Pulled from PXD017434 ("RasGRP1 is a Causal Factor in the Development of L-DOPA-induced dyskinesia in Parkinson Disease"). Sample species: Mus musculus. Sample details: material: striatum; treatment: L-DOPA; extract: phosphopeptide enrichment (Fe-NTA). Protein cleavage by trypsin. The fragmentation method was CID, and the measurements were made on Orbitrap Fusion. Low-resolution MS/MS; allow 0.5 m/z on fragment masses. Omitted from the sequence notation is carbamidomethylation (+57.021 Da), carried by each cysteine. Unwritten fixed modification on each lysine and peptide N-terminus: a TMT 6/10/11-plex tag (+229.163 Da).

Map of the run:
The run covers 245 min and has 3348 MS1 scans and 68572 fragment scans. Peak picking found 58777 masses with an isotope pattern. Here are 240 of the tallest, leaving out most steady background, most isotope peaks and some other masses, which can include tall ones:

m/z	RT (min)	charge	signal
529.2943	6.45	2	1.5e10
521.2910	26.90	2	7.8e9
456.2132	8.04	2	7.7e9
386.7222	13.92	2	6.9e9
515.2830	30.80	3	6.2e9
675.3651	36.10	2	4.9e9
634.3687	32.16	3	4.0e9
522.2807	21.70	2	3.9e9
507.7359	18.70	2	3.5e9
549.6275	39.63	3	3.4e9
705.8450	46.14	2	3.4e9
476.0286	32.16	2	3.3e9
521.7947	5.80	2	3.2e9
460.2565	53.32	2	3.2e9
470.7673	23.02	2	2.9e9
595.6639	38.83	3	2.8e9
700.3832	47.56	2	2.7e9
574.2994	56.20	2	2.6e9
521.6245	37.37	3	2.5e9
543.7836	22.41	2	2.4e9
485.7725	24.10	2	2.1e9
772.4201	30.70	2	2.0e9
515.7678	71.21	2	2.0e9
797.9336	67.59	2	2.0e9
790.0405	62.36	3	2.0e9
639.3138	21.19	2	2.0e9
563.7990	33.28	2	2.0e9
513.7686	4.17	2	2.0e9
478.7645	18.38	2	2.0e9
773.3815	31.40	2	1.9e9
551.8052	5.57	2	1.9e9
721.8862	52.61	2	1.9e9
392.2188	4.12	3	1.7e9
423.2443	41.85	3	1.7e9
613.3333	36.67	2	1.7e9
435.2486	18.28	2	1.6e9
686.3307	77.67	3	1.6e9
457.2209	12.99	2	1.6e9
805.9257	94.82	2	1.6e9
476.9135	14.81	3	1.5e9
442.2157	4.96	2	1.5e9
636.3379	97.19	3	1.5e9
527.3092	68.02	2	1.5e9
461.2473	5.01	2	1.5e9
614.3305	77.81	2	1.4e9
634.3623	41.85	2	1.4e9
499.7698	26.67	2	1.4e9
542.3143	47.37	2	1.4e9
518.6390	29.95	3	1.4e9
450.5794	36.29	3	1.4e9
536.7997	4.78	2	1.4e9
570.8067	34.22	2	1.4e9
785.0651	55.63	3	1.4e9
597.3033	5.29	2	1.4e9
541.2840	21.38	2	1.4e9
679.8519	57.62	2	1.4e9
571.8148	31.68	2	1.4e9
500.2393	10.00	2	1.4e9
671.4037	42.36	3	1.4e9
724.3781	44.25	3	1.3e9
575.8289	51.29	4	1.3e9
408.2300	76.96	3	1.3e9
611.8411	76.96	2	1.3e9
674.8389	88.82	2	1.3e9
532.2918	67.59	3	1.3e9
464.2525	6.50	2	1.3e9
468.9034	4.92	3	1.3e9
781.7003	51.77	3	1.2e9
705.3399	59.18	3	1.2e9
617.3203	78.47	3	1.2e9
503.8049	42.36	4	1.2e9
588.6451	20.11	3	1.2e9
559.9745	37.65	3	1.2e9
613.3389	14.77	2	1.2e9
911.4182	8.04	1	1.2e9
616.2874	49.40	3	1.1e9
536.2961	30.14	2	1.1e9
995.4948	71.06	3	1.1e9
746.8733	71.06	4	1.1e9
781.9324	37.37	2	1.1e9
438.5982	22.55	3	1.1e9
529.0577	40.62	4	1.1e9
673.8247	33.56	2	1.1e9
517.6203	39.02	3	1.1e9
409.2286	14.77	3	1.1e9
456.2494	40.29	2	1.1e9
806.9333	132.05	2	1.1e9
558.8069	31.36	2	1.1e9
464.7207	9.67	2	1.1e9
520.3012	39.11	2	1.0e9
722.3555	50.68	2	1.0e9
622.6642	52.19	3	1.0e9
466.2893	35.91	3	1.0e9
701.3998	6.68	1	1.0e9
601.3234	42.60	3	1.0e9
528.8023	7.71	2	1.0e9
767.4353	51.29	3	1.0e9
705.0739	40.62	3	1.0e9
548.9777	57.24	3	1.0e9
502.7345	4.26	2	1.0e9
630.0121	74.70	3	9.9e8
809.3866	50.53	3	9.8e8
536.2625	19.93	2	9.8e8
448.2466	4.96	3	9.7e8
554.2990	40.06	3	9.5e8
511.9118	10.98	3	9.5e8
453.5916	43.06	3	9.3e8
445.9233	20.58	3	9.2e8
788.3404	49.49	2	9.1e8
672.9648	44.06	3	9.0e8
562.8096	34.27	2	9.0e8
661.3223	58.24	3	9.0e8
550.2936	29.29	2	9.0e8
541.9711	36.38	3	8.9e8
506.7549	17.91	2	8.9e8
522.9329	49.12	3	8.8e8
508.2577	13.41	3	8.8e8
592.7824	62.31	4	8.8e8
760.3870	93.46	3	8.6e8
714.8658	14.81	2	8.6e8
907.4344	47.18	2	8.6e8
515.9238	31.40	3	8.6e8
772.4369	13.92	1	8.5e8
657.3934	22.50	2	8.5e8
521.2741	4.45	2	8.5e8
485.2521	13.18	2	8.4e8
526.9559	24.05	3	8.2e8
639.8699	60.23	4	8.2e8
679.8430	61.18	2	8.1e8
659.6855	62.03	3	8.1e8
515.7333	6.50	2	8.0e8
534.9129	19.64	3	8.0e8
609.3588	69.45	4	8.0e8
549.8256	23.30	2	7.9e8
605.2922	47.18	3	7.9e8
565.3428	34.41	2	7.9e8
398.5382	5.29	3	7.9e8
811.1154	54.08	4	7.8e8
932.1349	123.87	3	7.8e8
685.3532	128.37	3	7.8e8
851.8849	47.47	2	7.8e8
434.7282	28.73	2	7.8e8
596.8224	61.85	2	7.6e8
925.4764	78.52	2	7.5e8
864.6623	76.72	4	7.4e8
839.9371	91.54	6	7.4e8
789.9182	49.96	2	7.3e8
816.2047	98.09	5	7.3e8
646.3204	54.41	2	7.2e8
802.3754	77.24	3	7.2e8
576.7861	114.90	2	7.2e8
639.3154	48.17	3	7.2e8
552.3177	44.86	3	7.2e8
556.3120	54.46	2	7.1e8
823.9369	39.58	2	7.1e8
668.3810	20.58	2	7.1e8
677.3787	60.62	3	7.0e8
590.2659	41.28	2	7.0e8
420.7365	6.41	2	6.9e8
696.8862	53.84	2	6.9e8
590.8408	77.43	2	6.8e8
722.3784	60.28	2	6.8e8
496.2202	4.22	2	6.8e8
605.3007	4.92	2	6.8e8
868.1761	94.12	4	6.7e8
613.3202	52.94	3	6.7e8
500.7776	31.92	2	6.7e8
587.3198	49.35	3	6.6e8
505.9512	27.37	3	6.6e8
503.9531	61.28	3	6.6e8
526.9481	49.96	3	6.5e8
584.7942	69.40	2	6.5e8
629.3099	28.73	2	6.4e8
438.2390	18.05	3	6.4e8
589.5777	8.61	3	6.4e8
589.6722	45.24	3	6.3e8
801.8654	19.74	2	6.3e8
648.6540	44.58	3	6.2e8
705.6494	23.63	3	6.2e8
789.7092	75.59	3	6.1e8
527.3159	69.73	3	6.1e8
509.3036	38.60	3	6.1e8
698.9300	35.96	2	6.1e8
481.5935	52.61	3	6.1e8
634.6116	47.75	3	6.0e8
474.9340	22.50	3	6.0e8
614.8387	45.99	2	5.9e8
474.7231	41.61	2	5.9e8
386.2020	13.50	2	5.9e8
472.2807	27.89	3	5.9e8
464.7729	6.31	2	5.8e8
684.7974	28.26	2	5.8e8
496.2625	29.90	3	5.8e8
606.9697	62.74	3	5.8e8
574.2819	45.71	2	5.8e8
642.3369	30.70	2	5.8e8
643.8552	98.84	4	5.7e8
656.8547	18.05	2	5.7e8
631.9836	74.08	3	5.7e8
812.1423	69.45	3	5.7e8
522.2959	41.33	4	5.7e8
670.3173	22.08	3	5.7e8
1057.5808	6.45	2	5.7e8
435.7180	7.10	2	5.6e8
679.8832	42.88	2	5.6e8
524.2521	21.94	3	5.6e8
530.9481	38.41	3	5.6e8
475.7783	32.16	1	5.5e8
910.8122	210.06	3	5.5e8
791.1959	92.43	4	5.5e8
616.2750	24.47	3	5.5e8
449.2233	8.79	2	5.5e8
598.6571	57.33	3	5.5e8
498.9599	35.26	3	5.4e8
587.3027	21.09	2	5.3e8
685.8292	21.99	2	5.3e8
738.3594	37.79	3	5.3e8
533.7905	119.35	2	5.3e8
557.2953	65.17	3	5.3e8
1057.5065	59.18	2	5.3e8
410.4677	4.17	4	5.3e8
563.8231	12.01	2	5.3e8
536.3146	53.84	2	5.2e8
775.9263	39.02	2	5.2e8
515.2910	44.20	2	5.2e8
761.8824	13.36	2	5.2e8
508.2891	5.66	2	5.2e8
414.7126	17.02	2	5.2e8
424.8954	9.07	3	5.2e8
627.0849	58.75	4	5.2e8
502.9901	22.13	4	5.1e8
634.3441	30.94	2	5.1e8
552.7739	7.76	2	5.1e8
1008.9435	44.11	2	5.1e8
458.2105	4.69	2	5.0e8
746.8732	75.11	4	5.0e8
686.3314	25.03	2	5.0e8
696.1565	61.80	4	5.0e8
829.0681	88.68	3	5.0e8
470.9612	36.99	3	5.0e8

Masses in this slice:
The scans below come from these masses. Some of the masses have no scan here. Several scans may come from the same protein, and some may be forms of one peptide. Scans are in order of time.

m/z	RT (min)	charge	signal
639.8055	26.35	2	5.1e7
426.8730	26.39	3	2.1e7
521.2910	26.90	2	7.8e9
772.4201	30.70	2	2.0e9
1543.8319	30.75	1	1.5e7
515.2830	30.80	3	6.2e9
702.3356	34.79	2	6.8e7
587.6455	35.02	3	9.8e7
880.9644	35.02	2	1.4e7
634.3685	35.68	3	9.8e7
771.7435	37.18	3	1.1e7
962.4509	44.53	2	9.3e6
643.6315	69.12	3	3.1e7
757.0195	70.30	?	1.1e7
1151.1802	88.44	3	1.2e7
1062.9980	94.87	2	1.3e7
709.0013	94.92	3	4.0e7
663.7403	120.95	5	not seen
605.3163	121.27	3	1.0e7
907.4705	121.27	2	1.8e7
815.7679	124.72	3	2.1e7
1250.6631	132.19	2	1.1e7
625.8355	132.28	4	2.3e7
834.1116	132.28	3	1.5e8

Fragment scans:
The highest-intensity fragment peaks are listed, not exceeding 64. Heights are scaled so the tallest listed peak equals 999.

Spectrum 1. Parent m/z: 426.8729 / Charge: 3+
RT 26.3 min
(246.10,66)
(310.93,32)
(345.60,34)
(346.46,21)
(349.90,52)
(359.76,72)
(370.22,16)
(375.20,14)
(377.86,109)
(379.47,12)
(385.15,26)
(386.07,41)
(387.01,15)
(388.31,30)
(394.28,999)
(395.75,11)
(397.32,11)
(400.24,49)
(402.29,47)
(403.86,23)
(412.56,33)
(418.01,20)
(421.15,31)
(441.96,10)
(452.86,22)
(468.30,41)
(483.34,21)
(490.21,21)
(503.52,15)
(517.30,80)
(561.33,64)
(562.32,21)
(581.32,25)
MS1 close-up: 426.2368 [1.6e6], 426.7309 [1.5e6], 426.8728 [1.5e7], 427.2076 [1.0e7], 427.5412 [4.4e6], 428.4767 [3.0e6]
Identified fragments: y4 (490.21), y5 (561.33), y6²⁺ (349.90), y7²⁺ (385.15), b3 (581.32), b4²⁺ (359.76), b6²⁺ (452.86), b7²⁺ (517.30), b3-H3PO4 (483.34), b4-H3PO4²⁺ (310.93), b6-H3PO4²⁺ (403.86), b7-H3PO4²⁺ (468.30), precursor-H3PO4³⁺ (394.28), y5 13C (562.32)
Proposed peptide: S[+79.9663]LAHADEAR
Reliability: 0.99
From: Unconventional myosin-XVIIIa (Myo18a, Q9JMH9)

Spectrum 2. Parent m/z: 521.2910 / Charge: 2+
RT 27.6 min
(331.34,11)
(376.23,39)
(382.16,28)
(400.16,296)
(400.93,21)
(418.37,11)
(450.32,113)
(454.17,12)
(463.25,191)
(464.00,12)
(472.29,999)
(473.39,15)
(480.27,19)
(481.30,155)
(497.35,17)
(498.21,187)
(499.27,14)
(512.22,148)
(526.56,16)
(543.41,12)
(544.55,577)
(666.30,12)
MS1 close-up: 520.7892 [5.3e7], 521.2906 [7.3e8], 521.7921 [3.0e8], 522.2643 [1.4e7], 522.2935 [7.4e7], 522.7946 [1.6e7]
Identified fragments: no assignments
Proposed peptide: unidentified

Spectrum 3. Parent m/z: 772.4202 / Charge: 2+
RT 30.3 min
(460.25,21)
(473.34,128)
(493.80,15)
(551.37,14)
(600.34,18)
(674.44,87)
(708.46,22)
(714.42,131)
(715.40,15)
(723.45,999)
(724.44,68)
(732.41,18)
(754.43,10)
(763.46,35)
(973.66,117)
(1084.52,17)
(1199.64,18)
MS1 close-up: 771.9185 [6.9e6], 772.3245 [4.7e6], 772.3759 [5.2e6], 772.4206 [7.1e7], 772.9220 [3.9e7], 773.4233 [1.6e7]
Identified fragments: y2 (473.34), b2 (460.25), b5-H3PO4 (973.66), precursor-H3PO4²⁺ (723.45), precursor-H2O²⁺ (763.46)
Proposed peptide: DDKSS[+79.9663]PK
Reliability: 0.85
Alternatives: DDKS[+79.9663]SPK [0.15]
From: Sodium/potassium-transporting ATPase subunit alpha-3 (Atp1a3, Q6PIC6)

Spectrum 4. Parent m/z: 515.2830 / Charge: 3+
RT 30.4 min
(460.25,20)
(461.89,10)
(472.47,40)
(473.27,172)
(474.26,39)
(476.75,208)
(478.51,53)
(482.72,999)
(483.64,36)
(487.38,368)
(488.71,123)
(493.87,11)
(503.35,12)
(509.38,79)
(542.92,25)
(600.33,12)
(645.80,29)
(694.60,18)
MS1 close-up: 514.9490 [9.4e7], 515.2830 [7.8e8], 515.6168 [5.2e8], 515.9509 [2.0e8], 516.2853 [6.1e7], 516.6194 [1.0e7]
Identified fragments: y2 (473.27), y5²⁺ (542.92), b2 (460.25), b5-H3PO4²⁺ (487.38), precursor-H3PO4³⁺ (482.72), precursor-H2O³⁺ (509.38), y2 13C (474.26)
Proposed peptide: DDKSS[+79.9663]PK
Reliability: 0.85
Alternatives: DDKS[+79.9663]SPK [0.10]
From: Sodium/potassium-transporting ATPase subunit alpha-3 (Atp1a3, Q6PIC6)

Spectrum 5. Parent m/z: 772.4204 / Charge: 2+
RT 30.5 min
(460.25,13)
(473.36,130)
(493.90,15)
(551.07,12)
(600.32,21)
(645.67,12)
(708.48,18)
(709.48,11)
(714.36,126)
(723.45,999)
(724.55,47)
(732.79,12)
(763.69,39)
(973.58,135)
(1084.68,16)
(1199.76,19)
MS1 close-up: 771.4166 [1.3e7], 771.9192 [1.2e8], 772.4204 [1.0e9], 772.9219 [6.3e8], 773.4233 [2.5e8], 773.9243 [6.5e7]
Identified fragments: y2 (473.36), y6²⁺ (600.32), b2 (460.25), b5-H3PO4 (973.58), precursor-H3PO4²⁺ (723.45), precursor-H2O²⁺ (763.69)
Proposed peptide: DDKSS[+79.9663]PK
Reliability: 0.85
Alternatives: DDKS[+79.9663]SPK [0.10]
From: Sodium/potassium-transporting ATPase subunit alpha-3 (Atp1a3, Q6PIC6)

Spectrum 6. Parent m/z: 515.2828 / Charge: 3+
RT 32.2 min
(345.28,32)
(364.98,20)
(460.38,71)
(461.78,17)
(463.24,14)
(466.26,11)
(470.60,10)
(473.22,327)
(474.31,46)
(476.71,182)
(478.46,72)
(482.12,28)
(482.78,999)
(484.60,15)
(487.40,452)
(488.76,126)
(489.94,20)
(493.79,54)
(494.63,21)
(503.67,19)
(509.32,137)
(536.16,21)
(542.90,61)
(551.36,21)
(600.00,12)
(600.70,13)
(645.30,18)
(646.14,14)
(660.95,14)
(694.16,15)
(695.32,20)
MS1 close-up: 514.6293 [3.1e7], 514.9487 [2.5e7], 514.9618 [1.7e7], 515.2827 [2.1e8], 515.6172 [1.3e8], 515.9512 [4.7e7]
The same precursor as scan 4, but 2 min later. Shared peaks include scan 4's b2, y2 and y5²⁺.
Identified fragments: y2 (473.22), y5²⁺ (542.90), b1 (345.28), b2 (460.38), y5-H3PO4²⁺ (493.79), y6-H3PO4²⁺ (551.36), b5-H3PO4²⁺ (487.40), precursor-H3PO4³⁺ (482.78), precursor-H2O³⁺ (509.32), y2 13C (474.31)
Proposed peptide: DDKSS[+79.9663]PK
Reliability: 0.85
Alternatives: DDKS[+79.9663]SPK [0.10]
From: Sodium/potassium-transporting ATPase subunit alpha-3 (Atp1a3, Q6PIC6)

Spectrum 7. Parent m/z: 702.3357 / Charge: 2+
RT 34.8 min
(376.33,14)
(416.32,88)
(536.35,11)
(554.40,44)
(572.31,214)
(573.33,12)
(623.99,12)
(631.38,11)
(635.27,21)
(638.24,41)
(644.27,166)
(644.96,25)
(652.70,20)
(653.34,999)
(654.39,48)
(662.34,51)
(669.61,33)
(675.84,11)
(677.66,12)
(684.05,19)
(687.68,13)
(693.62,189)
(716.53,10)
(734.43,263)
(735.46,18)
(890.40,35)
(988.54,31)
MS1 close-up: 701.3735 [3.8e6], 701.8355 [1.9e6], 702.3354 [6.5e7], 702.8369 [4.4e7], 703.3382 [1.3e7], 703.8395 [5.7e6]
Identified fragments: y1 (376.33), y2 (536.35), y4 (734.43), y6 (988.54), b2 (416.32), y6-H3PO4 (890.40), b4-H3PO4 (572.31), precursor-H3PO4²⁺ (653.34), precursor-H2O²⁺ (693.62), b4-H3PO4 13C (573.33), y4 13C (735.46)
Proposed peptide: ADSS[+79.9663]PTCK
Reliability: 0.85
Alternatives: ADS[+79.9663]SPTCK [0.10]
From: FXYD domain-containing ion transport regulator (Fxyd7, Q6P8R9)

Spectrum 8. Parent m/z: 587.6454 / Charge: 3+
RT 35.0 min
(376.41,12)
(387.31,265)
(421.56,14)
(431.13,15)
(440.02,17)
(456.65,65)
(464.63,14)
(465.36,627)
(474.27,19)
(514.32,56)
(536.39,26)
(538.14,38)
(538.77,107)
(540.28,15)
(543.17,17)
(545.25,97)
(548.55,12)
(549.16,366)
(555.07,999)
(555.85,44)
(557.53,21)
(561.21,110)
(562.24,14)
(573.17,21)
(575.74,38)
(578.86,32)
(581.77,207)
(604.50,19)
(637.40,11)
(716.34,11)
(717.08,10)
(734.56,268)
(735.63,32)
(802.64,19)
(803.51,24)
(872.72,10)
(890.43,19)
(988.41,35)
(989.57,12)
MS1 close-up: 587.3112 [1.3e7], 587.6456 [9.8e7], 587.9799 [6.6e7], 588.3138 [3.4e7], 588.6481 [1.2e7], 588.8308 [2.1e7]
Compared with scan 7, this peptide measures about 357.26 Da heavier. Shared peaks include that scan's y2, y4 and y6.
Identified fragments: y2 (536.39), y4 (734.56), y6 (988.41), b3²⁺ (387.31), y5-H3PO4 (803.51), y8-H3PO4²⁺ (538.77), y8-H2O²⁺ (578.86), b5-H3PO4²⁺ (465.36), precursor-H3PO4³⁺ (555.07), precursor-H2O³⁺ (581.77), y4 13C (735.63), y6 13C (989.57)
Proposed peptide: KADSS[+79.9663]PTCK
Reliability: 0.85
Alternatives: KADS[+79.9663]SPTCK [0.15]
From: FXYD domain-containing ion transport regulator (Fxyd7, Q6P8R9)

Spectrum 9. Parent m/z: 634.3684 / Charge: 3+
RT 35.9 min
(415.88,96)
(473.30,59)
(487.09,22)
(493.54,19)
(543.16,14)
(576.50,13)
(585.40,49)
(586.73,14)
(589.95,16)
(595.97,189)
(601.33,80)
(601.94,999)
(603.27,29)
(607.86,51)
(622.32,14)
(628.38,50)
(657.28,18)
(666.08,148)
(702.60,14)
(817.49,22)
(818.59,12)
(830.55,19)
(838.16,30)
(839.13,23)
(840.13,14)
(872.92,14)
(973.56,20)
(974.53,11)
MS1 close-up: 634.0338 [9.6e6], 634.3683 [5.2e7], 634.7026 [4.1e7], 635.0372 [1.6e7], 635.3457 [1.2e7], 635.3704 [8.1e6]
Identified fragments: y3²⁺ (415.88), b3 (817.49), b5-H3PO4 (973.56), precursor-H3PO4³⁺ (601.94), precursor-H2O³⁺ (628.38), b3 13C (818.59), b5-H3PO4 13C (974.53)
Proposed peptide: DDKSS[+79.9663]PKK
Reliability: 0.70
Alternatives: DDKS[+79.9663]SPKK [0.10]; other [0.20]
From: Sodium/potassium-transporting ATPase subunit alpha-3 (Atp1a3, Q6PIC6), if the peptide is right

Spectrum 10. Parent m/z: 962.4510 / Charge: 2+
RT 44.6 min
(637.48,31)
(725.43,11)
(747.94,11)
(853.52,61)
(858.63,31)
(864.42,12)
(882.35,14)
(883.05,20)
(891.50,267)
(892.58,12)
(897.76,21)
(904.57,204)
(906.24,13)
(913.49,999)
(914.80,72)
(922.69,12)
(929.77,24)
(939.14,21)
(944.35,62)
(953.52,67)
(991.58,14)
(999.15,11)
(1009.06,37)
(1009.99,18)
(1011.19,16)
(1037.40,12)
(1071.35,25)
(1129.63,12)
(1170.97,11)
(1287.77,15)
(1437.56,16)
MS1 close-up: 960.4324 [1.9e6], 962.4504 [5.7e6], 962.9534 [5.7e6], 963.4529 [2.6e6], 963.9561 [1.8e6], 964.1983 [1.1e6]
Identified fragments: y4 (637.48), y6 (853.52), b8 (1071.35), b7-H3PO4 (858.63), precursor-H3PO4²⁺ (913.49), precursor-H2O²⁺ (953.52)
Proposed peptide: GVTSNTS[+79.9663]DSESSSK
Reliability: 0.45
Alternatives: GVTS[+79.9663]NTSDSESSSK [0.20]; GVTSNT[+79.9663]SDSESSSK [0.15]; other [0.20]
From: Disks large homolog 3 (Dlg3, P70175), if the peptide is right

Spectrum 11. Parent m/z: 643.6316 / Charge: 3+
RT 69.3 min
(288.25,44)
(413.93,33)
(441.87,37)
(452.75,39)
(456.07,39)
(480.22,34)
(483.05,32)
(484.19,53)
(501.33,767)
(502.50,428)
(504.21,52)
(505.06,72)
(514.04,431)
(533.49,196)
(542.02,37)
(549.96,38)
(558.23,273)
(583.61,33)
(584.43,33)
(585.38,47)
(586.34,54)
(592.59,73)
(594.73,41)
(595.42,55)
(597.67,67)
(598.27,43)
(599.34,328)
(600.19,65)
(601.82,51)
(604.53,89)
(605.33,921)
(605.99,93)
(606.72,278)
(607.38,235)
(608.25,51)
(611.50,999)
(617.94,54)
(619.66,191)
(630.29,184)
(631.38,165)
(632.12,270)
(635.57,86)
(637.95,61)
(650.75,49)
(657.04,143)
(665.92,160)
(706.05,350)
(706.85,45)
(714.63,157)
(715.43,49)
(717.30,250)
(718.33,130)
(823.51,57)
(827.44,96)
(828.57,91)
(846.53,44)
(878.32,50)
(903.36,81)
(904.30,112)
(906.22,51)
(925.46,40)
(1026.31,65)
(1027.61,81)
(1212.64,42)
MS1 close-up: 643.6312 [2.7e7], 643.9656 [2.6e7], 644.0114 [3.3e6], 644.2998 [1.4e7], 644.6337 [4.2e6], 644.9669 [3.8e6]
Identified fragments: y4 (501.33), y5 (630.29), y6 (717.30), y7 (846.53), y8 (903.36), b3 (558.23), b6 (925.46), b7 (1026.31), b7²⁺ (514.04), b9 (1212.64), b9²⁺ (606.72), y4-NH3 (484.19), b8-H2O²⁺ (533.49), b11-H3PO4²⁺ (665.92), b11-H2O²⁺ (706.05), b12-H3PO4²⁺ or b11²⁺ (714.63), b6-H3PO4 or b13²⁺ (827.44), y6 13C (718.33)
Proposed peptide: VDNSS[+79.9663]LTGESEPQTR
Reliability: 0.50
Alternatives: VDNS[+79.9663]SLTGESEPQTR [0.35]; VDNSSLT[+79.9663]GESEPQTR [0.10]
From: Sodium/potassium-transporting ATPase subunit alpha-3 (Atp1a3, Q6PIC6) (or a close relative)

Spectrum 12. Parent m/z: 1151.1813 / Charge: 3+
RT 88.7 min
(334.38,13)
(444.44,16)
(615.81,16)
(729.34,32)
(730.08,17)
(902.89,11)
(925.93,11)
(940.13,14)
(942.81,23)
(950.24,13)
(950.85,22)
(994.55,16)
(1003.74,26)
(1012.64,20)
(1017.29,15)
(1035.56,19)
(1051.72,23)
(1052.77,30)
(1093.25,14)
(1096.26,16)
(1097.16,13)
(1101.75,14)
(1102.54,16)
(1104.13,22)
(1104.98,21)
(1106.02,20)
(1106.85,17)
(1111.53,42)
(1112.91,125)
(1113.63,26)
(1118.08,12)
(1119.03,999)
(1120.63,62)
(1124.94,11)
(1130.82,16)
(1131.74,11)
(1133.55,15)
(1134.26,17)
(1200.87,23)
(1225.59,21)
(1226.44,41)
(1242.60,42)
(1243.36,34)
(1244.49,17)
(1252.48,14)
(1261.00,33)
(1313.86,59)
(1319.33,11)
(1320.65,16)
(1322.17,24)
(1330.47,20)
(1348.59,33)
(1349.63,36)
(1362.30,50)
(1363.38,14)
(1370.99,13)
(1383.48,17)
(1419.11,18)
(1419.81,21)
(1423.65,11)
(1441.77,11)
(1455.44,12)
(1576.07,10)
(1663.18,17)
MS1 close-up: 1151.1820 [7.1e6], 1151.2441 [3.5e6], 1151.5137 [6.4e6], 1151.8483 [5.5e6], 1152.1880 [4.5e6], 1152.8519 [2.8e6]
Identified fragments: y6 (729.34), y10 (1242.60), y17²⁺ (1052.77), b11 (1348.59), b22²⁺ (1362.30), y19-H3PO4²⁺ (1111.53), b16-H3PO4²⁺ (950.85)
Proposed peptide: VDNSSLTGESEPQTRS[+79.9663]PDCTHDNPLETR
Reliability: 0.60
Alternatives: VDNSSLTGESEPQT[+79.9663]RSPDCTHDNPLETR [0.10]; VDNSS[+79.9663]LTGESEPQTRSPDCTHDNPLETR [0.05]; VDNS[+79.9663]SLTGESEPQTRSPDCTHDNPLETR [0.05]; other [0.20]
From: Sodium/potassium-transporting ATPase subunit alpha-3 (Atp1a3, Q6PIC6)

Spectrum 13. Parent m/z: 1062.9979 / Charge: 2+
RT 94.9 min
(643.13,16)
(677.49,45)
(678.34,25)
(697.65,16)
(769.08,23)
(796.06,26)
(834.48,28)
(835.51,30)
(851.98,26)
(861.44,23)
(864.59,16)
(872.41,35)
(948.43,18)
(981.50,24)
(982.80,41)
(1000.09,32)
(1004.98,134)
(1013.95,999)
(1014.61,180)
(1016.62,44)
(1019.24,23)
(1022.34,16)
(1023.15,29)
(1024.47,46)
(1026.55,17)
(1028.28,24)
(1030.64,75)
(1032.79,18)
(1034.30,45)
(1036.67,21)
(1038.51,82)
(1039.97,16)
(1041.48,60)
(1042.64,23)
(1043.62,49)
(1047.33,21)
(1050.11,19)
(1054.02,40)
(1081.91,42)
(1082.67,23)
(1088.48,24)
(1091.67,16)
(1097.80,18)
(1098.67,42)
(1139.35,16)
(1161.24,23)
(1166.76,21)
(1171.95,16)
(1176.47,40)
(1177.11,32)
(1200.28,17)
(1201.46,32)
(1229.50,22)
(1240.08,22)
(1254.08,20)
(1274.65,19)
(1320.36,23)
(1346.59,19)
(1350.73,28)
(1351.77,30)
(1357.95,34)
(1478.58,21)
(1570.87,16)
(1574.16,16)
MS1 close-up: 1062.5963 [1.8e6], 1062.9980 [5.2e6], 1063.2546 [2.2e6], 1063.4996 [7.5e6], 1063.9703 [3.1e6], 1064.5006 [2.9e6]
Identified fragments: y4 (677.49), b8 (1166.76), y6-H3PO4 (861.44), y9-H3PO4 (1176.47), b10-H3PO4 (1350.73), precursor-H3PO4²⁺ (1013.95), precursor-H2O²⁺ (1054.02), y4 13C (678.34), b10-H3PO4 13C (1351.77)
Proposed peptide: FSHSYLSDS[+79.9663]DTEAK
Reliability: 0.60
Alternatives: FSHSYLS[+79.9663]DSDTEAK [0.15]; FSHSYLSDSDT[+79.9663]EAK [0.10]; other [0.15]
From: Unconventional myosin-XVIIIa (Myo18a, Q9JMH9)

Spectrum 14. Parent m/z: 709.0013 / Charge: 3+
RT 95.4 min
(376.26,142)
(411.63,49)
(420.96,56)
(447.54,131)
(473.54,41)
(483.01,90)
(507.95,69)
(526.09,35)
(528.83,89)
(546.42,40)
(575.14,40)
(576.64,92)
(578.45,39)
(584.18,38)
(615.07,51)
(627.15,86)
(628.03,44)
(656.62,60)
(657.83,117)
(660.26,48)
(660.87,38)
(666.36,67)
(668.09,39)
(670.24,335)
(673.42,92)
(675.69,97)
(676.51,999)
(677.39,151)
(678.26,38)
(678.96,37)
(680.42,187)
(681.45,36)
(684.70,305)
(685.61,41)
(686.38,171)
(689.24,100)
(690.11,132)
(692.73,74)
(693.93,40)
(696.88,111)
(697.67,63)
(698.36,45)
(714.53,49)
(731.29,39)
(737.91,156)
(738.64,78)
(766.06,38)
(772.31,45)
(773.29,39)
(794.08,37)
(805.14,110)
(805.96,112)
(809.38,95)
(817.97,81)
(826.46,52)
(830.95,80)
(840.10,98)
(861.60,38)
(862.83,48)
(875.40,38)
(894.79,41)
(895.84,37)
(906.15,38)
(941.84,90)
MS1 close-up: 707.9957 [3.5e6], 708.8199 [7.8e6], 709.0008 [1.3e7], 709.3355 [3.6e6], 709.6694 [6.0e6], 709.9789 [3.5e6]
Identified fragments: y1 (376.26), y2 (447.54), y3 (576.64), b6²⁺ (483.01), b12²⁺ (840.10), y6-H3PO4 (861.60), y7-H2O²⁺ (528.83), y10-H3PO4²⁺ or b4-H2O (670.24), precursor-H3PO4³⁺ (676.51)
Proposed peptide: FSHSYLSDS[+79.9663]DTEAK
Reliability: 0.45
Alternatives: FSHSYLS[+79.9663]DSDTEAK [0.20]; FSHS[+79.9663]YLSDSDTEAK [0.15]; FS[+79.9663]HSYLSDSDTEAK [0.10]
From: Unconventional myosin-XVIIIa (Myo18a, Q9JMH9)

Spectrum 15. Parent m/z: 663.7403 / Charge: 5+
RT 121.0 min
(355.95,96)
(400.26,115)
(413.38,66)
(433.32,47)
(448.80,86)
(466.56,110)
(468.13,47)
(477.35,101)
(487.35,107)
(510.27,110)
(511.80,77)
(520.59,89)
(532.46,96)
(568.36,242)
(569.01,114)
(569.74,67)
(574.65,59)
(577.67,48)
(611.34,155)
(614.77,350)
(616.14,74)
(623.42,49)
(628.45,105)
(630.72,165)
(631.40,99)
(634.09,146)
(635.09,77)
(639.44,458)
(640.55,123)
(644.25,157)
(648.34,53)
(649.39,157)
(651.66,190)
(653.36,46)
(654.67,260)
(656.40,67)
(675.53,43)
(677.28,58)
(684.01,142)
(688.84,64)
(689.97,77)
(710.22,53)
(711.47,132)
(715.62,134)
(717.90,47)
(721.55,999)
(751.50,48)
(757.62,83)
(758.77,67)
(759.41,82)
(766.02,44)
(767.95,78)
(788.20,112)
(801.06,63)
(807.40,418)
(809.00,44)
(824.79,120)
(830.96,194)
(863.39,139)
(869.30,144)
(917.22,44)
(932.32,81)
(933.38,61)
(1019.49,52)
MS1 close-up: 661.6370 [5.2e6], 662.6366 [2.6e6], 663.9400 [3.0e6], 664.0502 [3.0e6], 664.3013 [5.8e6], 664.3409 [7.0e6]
Identified fragments: y2 (433.32), y4 (649.39), y6²⁺ (532.46), y10²⁺ (809.00), y15³⁺ (721.55), y17³⁺ (788.20), y19³⁺ (830.96), y20³⁺ (869.30), b2 (400.26), b4 (611.34), y4-H2O (631.40), y18³⁺ or b6-H2O (807.40), precursor-H3PO4⁵⁺ (644.25)
Proposed peptide: AVPNVDAGSIISDTERS[+79.9663]DDGKESGK
Reliability: 0.45
Alternatives: AVPNVDAGS[+79.9663]IISDTERSDDGKESGK [0.25]; AVPNVDAGSIISDT[+79.9663]ERSDDGKESGK [0.15]; AVPNVDAGSIIS[+79.9663]DTERSDDGKESGK [0.10]
From: Neurobeachin (Nbea, Q9EPN1)

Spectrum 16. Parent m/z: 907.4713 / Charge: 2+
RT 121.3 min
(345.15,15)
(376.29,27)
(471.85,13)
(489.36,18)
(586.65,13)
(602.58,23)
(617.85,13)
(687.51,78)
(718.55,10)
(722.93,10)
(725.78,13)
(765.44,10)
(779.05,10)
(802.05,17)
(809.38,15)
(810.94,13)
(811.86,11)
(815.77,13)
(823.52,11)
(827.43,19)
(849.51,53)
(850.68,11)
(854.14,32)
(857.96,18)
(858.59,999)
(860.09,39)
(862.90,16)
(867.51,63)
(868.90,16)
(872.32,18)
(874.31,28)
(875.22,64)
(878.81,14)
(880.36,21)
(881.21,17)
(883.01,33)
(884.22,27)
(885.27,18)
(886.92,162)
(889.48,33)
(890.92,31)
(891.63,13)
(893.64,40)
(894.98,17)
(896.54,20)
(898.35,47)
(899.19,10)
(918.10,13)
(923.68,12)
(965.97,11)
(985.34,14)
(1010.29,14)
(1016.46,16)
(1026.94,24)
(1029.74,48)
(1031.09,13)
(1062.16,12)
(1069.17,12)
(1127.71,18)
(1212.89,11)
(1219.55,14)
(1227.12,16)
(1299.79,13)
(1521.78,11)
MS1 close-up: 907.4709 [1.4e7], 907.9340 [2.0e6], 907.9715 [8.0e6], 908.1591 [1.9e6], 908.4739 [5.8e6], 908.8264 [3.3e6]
Identified fragments: y1 (376.29), y3 (602.58), y6 (889.48), b5 (687.51), y8-H3PO4 (1029.74), b7-H3PO4 (827.43), precursor-H3PO4²⁺ (858.59)
Proposed peptide: DVAGDAS[+79.9663]ESALLK
Reliability: 0.90
Alternatives: DVAGDASES[+79.9663]ALLK [0.10]
From: Sodium/potassium-transporting ATPase subunit alpha-3 (Atp1a3, Q6PIC6)

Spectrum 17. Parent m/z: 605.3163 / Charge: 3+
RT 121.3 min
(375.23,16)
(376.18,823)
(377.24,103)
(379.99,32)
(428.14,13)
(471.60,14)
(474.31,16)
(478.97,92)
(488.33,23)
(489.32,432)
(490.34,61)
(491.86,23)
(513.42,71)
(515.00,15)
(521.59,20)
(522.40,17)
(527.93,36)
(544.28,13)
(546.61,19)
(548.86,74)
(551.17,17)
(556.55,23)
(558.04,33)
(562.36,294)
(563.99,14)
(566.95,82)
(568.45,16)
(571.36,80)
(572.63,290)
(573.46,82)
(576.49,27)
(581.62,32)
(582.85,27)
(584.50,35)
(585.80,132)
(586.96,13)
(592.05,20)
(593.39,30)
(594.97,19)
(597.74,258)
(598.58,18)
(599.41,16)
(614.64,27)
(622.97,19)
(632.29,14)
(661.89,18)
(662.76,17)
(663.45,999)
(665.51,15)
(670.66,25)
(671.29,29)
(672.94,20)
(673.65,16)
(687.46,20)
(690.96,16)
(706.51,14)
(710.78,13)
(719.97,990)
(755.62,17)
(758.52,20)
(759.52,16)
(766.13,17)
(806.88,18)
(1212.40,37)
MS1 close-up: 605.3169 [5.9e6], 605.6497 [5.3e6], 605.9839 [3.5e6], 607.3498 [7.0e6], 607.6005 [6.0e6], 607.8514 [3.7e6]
Identified fragments: y1 (376.18), y2 (489.32), b6²⁺ (379.99), b8²⁺ (527.93), b9²⁺ (571.36), b10 (1212.40), b11²⁺ (663.45), b12²⁺ (719.97), y3-H2O (584.50), b8-H3PO4²⁺ (478.97), b9-H2O²⁺ (562.36), b10-H3PO4²⁺ (558.04), b10-H2O²⁺ (597.74), b12-H3PO4²⁺ (670.66), y1 13C (377.24), y2 13C (490.34)
Proposed peptide: DVAGDAS[+79.9663]ESALLK
Reliability: 0.90
Alternatives: DVAGDASES[+79.9663]ALLK [0.05]
From: Sodium/potassium-transporting ATPase subunit alpha-3 (Atp1a3, Q6PIC6)

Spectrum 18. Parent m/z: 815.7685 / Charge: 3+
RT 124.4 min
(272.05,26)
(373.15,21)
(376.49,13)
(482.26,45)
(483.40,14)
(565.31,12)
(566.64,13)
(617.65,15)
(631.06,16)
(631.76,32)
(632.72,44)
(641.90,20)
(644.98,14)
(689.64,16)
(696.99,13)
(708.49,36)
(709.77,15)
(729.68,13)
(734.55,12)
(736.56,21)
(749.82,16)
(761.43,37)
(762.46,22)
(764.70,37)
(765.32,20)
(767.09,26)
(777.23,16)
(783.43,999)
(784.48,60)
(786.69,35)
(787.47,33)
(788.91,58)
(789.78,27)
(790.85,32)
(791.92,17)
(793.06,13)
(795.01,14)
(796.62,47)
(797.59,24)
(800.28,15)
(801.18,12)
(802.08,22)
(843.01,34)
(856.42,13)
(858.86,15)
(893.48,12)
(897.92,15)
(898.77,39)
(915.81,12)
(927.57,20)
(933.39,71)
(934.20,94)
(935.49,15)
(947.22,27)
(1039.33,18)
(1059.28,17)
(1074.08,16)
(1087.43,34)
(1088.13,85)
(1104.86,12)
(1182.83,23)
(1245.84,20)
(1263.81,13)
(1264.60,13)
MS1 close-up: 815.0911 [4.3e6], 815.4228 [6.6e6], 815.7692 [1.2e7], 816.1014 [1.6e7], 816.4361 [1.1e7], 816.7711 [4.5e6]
Identified fragments: y2 (272.05), y4 (482.26), y14²⁺ (843.01), b5 (761.43), b9 (1182.83), b15-H3PO4²⁺ (933.39), precursor-H3PO4³⁺ (783.43), y4 13C (483.40), b5 13C (762.46)
Proposed peptide: VTYPAPPQVPPTRYS[+79.9663]PIPR
Reliability: 0.90
From: Disks large homolog 3 (Dlg3, P70175)

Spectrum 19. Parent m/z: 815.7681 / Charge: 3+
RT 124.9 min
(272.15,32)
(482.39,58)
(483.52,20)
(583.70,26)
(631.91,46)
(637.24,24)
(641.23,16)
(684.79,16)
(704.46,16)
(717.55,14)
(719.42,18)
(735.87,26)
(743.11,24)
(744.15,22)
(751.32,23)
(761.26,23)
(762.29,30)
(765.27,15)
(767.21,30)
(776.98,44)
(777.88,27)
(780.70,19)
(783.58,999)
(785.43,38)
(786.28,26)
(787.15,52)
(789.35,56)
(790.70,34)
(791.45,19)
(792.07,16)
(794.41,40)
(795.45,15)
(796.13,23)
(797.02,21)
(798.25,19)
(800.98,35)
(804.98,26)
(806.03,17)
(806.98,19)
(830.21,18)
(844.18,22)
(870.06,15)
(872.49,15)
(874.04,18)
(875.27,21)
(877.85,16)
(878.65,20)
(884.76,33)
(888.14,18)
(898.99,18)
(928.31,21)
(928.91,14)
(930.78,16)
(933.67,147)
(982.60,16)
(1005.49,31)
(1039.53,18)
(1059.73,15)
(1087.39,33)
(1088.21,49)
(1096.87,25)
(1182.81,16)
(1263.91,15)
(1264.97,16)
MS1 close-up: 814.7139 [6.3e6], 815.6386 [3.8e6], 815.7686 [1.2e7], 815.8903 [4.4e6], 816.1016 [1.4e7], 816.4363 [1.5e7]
The same precursor as scan 18 and at about the same time. The peaks in common include scan 18's b5, y2 and y4.
Identified fragments: y2 (272.15), y4 (482.39), b5 (761.26), b15-H3PO4²⁺ (933.67), precursor-H3PO4³⁺ (783.58), y4 13C (483.52)
Proposed peptide: VTYPAPPQVPPTRYS[+79.9663]PIPR
Reliability: 0.95
From: Disks large homolog 3 (Dlg3, P70175)

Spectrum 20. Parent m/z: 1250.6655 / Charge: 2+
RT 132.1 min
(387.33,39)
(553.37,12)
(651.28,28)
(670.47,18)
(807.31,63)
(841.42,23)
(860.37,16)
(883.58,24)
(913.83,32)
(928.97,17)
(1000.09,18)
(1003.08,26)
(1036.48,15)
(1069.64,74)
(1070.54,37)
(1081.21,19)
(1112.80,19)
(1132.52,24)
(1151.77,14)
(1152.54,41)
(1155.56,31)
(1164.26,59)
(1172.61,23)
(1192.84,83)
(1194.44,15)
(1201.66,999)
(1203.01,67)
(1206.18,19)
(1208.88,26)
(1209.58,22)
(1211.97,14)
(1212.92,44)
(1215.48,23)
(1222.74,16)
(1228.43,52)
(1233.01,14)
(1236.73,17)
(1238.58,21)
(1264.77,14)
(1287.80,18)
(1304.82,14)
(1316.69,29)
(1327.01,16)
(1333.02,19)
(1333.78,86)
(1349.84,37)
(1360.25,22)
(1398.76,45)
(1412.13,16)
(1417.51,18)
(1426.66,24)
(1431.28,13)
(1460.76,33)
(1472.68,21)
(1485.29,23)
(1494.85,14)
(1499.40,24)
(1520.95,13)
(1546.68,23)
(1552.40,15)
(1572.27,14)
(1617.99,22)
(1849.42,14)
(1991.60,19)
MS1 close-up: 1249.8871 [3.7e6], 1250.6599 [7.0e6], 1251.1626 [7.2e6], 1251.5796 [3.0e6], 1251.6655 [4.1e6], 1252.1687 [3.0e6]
Identified fragments: y3 (387.33), y7 (1069.64), y9 (1349.84), y12 (1617.99), b6 (883.58), b10 (1264.77), y5-H2O (841.42), b11-H3PO4 (1333.78), precursor-H3PO4²⁺ (1201.66), y7 13C (1070.54)
Proposed peptide: TPLENVPGNLS[+79.9663]PIKDPDR
Reliability: 0.99
From: Neurobeachin (Nbea, Q9EPN1)

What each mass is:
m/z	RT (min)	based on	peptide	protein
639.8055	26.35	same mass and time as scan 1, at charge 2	S[+79.9663]LAHADEAR	Myo18a
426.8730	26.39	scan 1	S[+79.9663]LAHADEAR	Myo18a
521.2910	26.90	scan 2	not assigned	-
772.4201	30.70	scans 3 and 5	DDKSS[+79.9663]PK (site uncertain)	Atp1a3
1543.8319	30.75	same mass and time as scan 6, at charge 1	DDKSS[+79.9663]PK (site uncertain)	Atp1a3
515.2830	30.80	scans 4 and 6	DDKSS[+79.9663]PK (site uncertain)	Atp1a3
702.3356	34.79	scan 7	ADSS[+79.9663]PTCK (site uncertain)	Fxyd7
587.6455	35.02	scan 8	KADSS[+79.9663]PTCK (site uncertain)	Fxyd7
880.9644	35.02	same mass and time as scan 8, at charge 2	KADSS[+79.9663]PTCK (site uncertain)	Fxyd7
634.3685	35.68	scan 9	DDKSS[+79.9663]PKK (uncertain)	Atp1a3, if the peptide is right
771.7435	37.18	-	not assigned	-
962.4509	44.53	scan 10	GVTSNTS[+79.9663]DSESSSK (only a guess)	Dlg3, if the peptide is right
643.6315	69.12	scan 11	VDNSS[+79.9663]LTGESEPQTR (site uncertain)	Atp1a3 (or a close relative)
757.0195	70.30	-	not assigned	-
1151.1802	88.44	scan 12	VDNSSLTGESEPQTRS[+79.9663]PDCTHDNPLETR (site uncertain)	Atp1a3
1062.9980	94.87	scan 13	FSHSYLSDS[+79.9663]DTEAK (site uncertain)	Myo18a
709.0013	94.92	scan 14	FSHSYLSDS[+79.9663]DTEAK (site uncertain)	Myo18a
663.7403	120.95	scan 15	AVPNVDAGSIISDTERS[+79.9663]DDGKESGK (site uncertain)	Nbea
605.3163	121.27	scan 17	DVAGDAS[+79.9663]ESALLK (site uncertain)	Atp1a3
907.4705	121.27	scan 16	DVAGDAS[+79.9663]ESALLK (site uncertain)	Atp1a3
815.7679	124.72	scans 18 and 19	VTYPAPPQVPPTRYS[+79.9663]PIPR	Dlg3
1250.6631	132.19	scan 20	TPLENVPGNLS[+79.9663]PIKDPDR	Nbea
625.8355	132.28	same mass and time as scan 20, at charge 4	TPLENVPGNLS[+79.9663]PIKDPDR	Nbea
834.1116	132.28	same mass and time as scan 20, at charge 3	TPLENVPGNLS[+79.9663]PIKDPDR	Nbea

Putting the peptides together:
- Scans 1, 13 and 14: 2 peptides of Unconventional myosin-XVIIIa (Myo18a, Q9JMH9). These scans cover residues 865-873 and 2031-2044 of its 2050 residues.
- Scans 3, 4, 5, 6, 11, 12, 16 and 17: 4 peptides of Sodium/potassium-transporting ATPase subunit alpha-3 (Atp1a3, Q6PIC6). These scans cover residues 6-12, 203-230 and 436-448 of its 1013 residues. 1 of the peptides could also come from a close relative. Scan 9 may belong here too.
- Scans 7 and 8: 2 peptides of FXYD domain-containing ion transport regulator (Fxyd7, Q6P8R9). These scans cover residues 53-61 of its 142 residues.
- Scans 15 and 20: 2 peptides of Neurobeachin (Nbea, Q9EPN1). These scans cover residues 1241-1265 and 1509-1526 of its 2936 residues.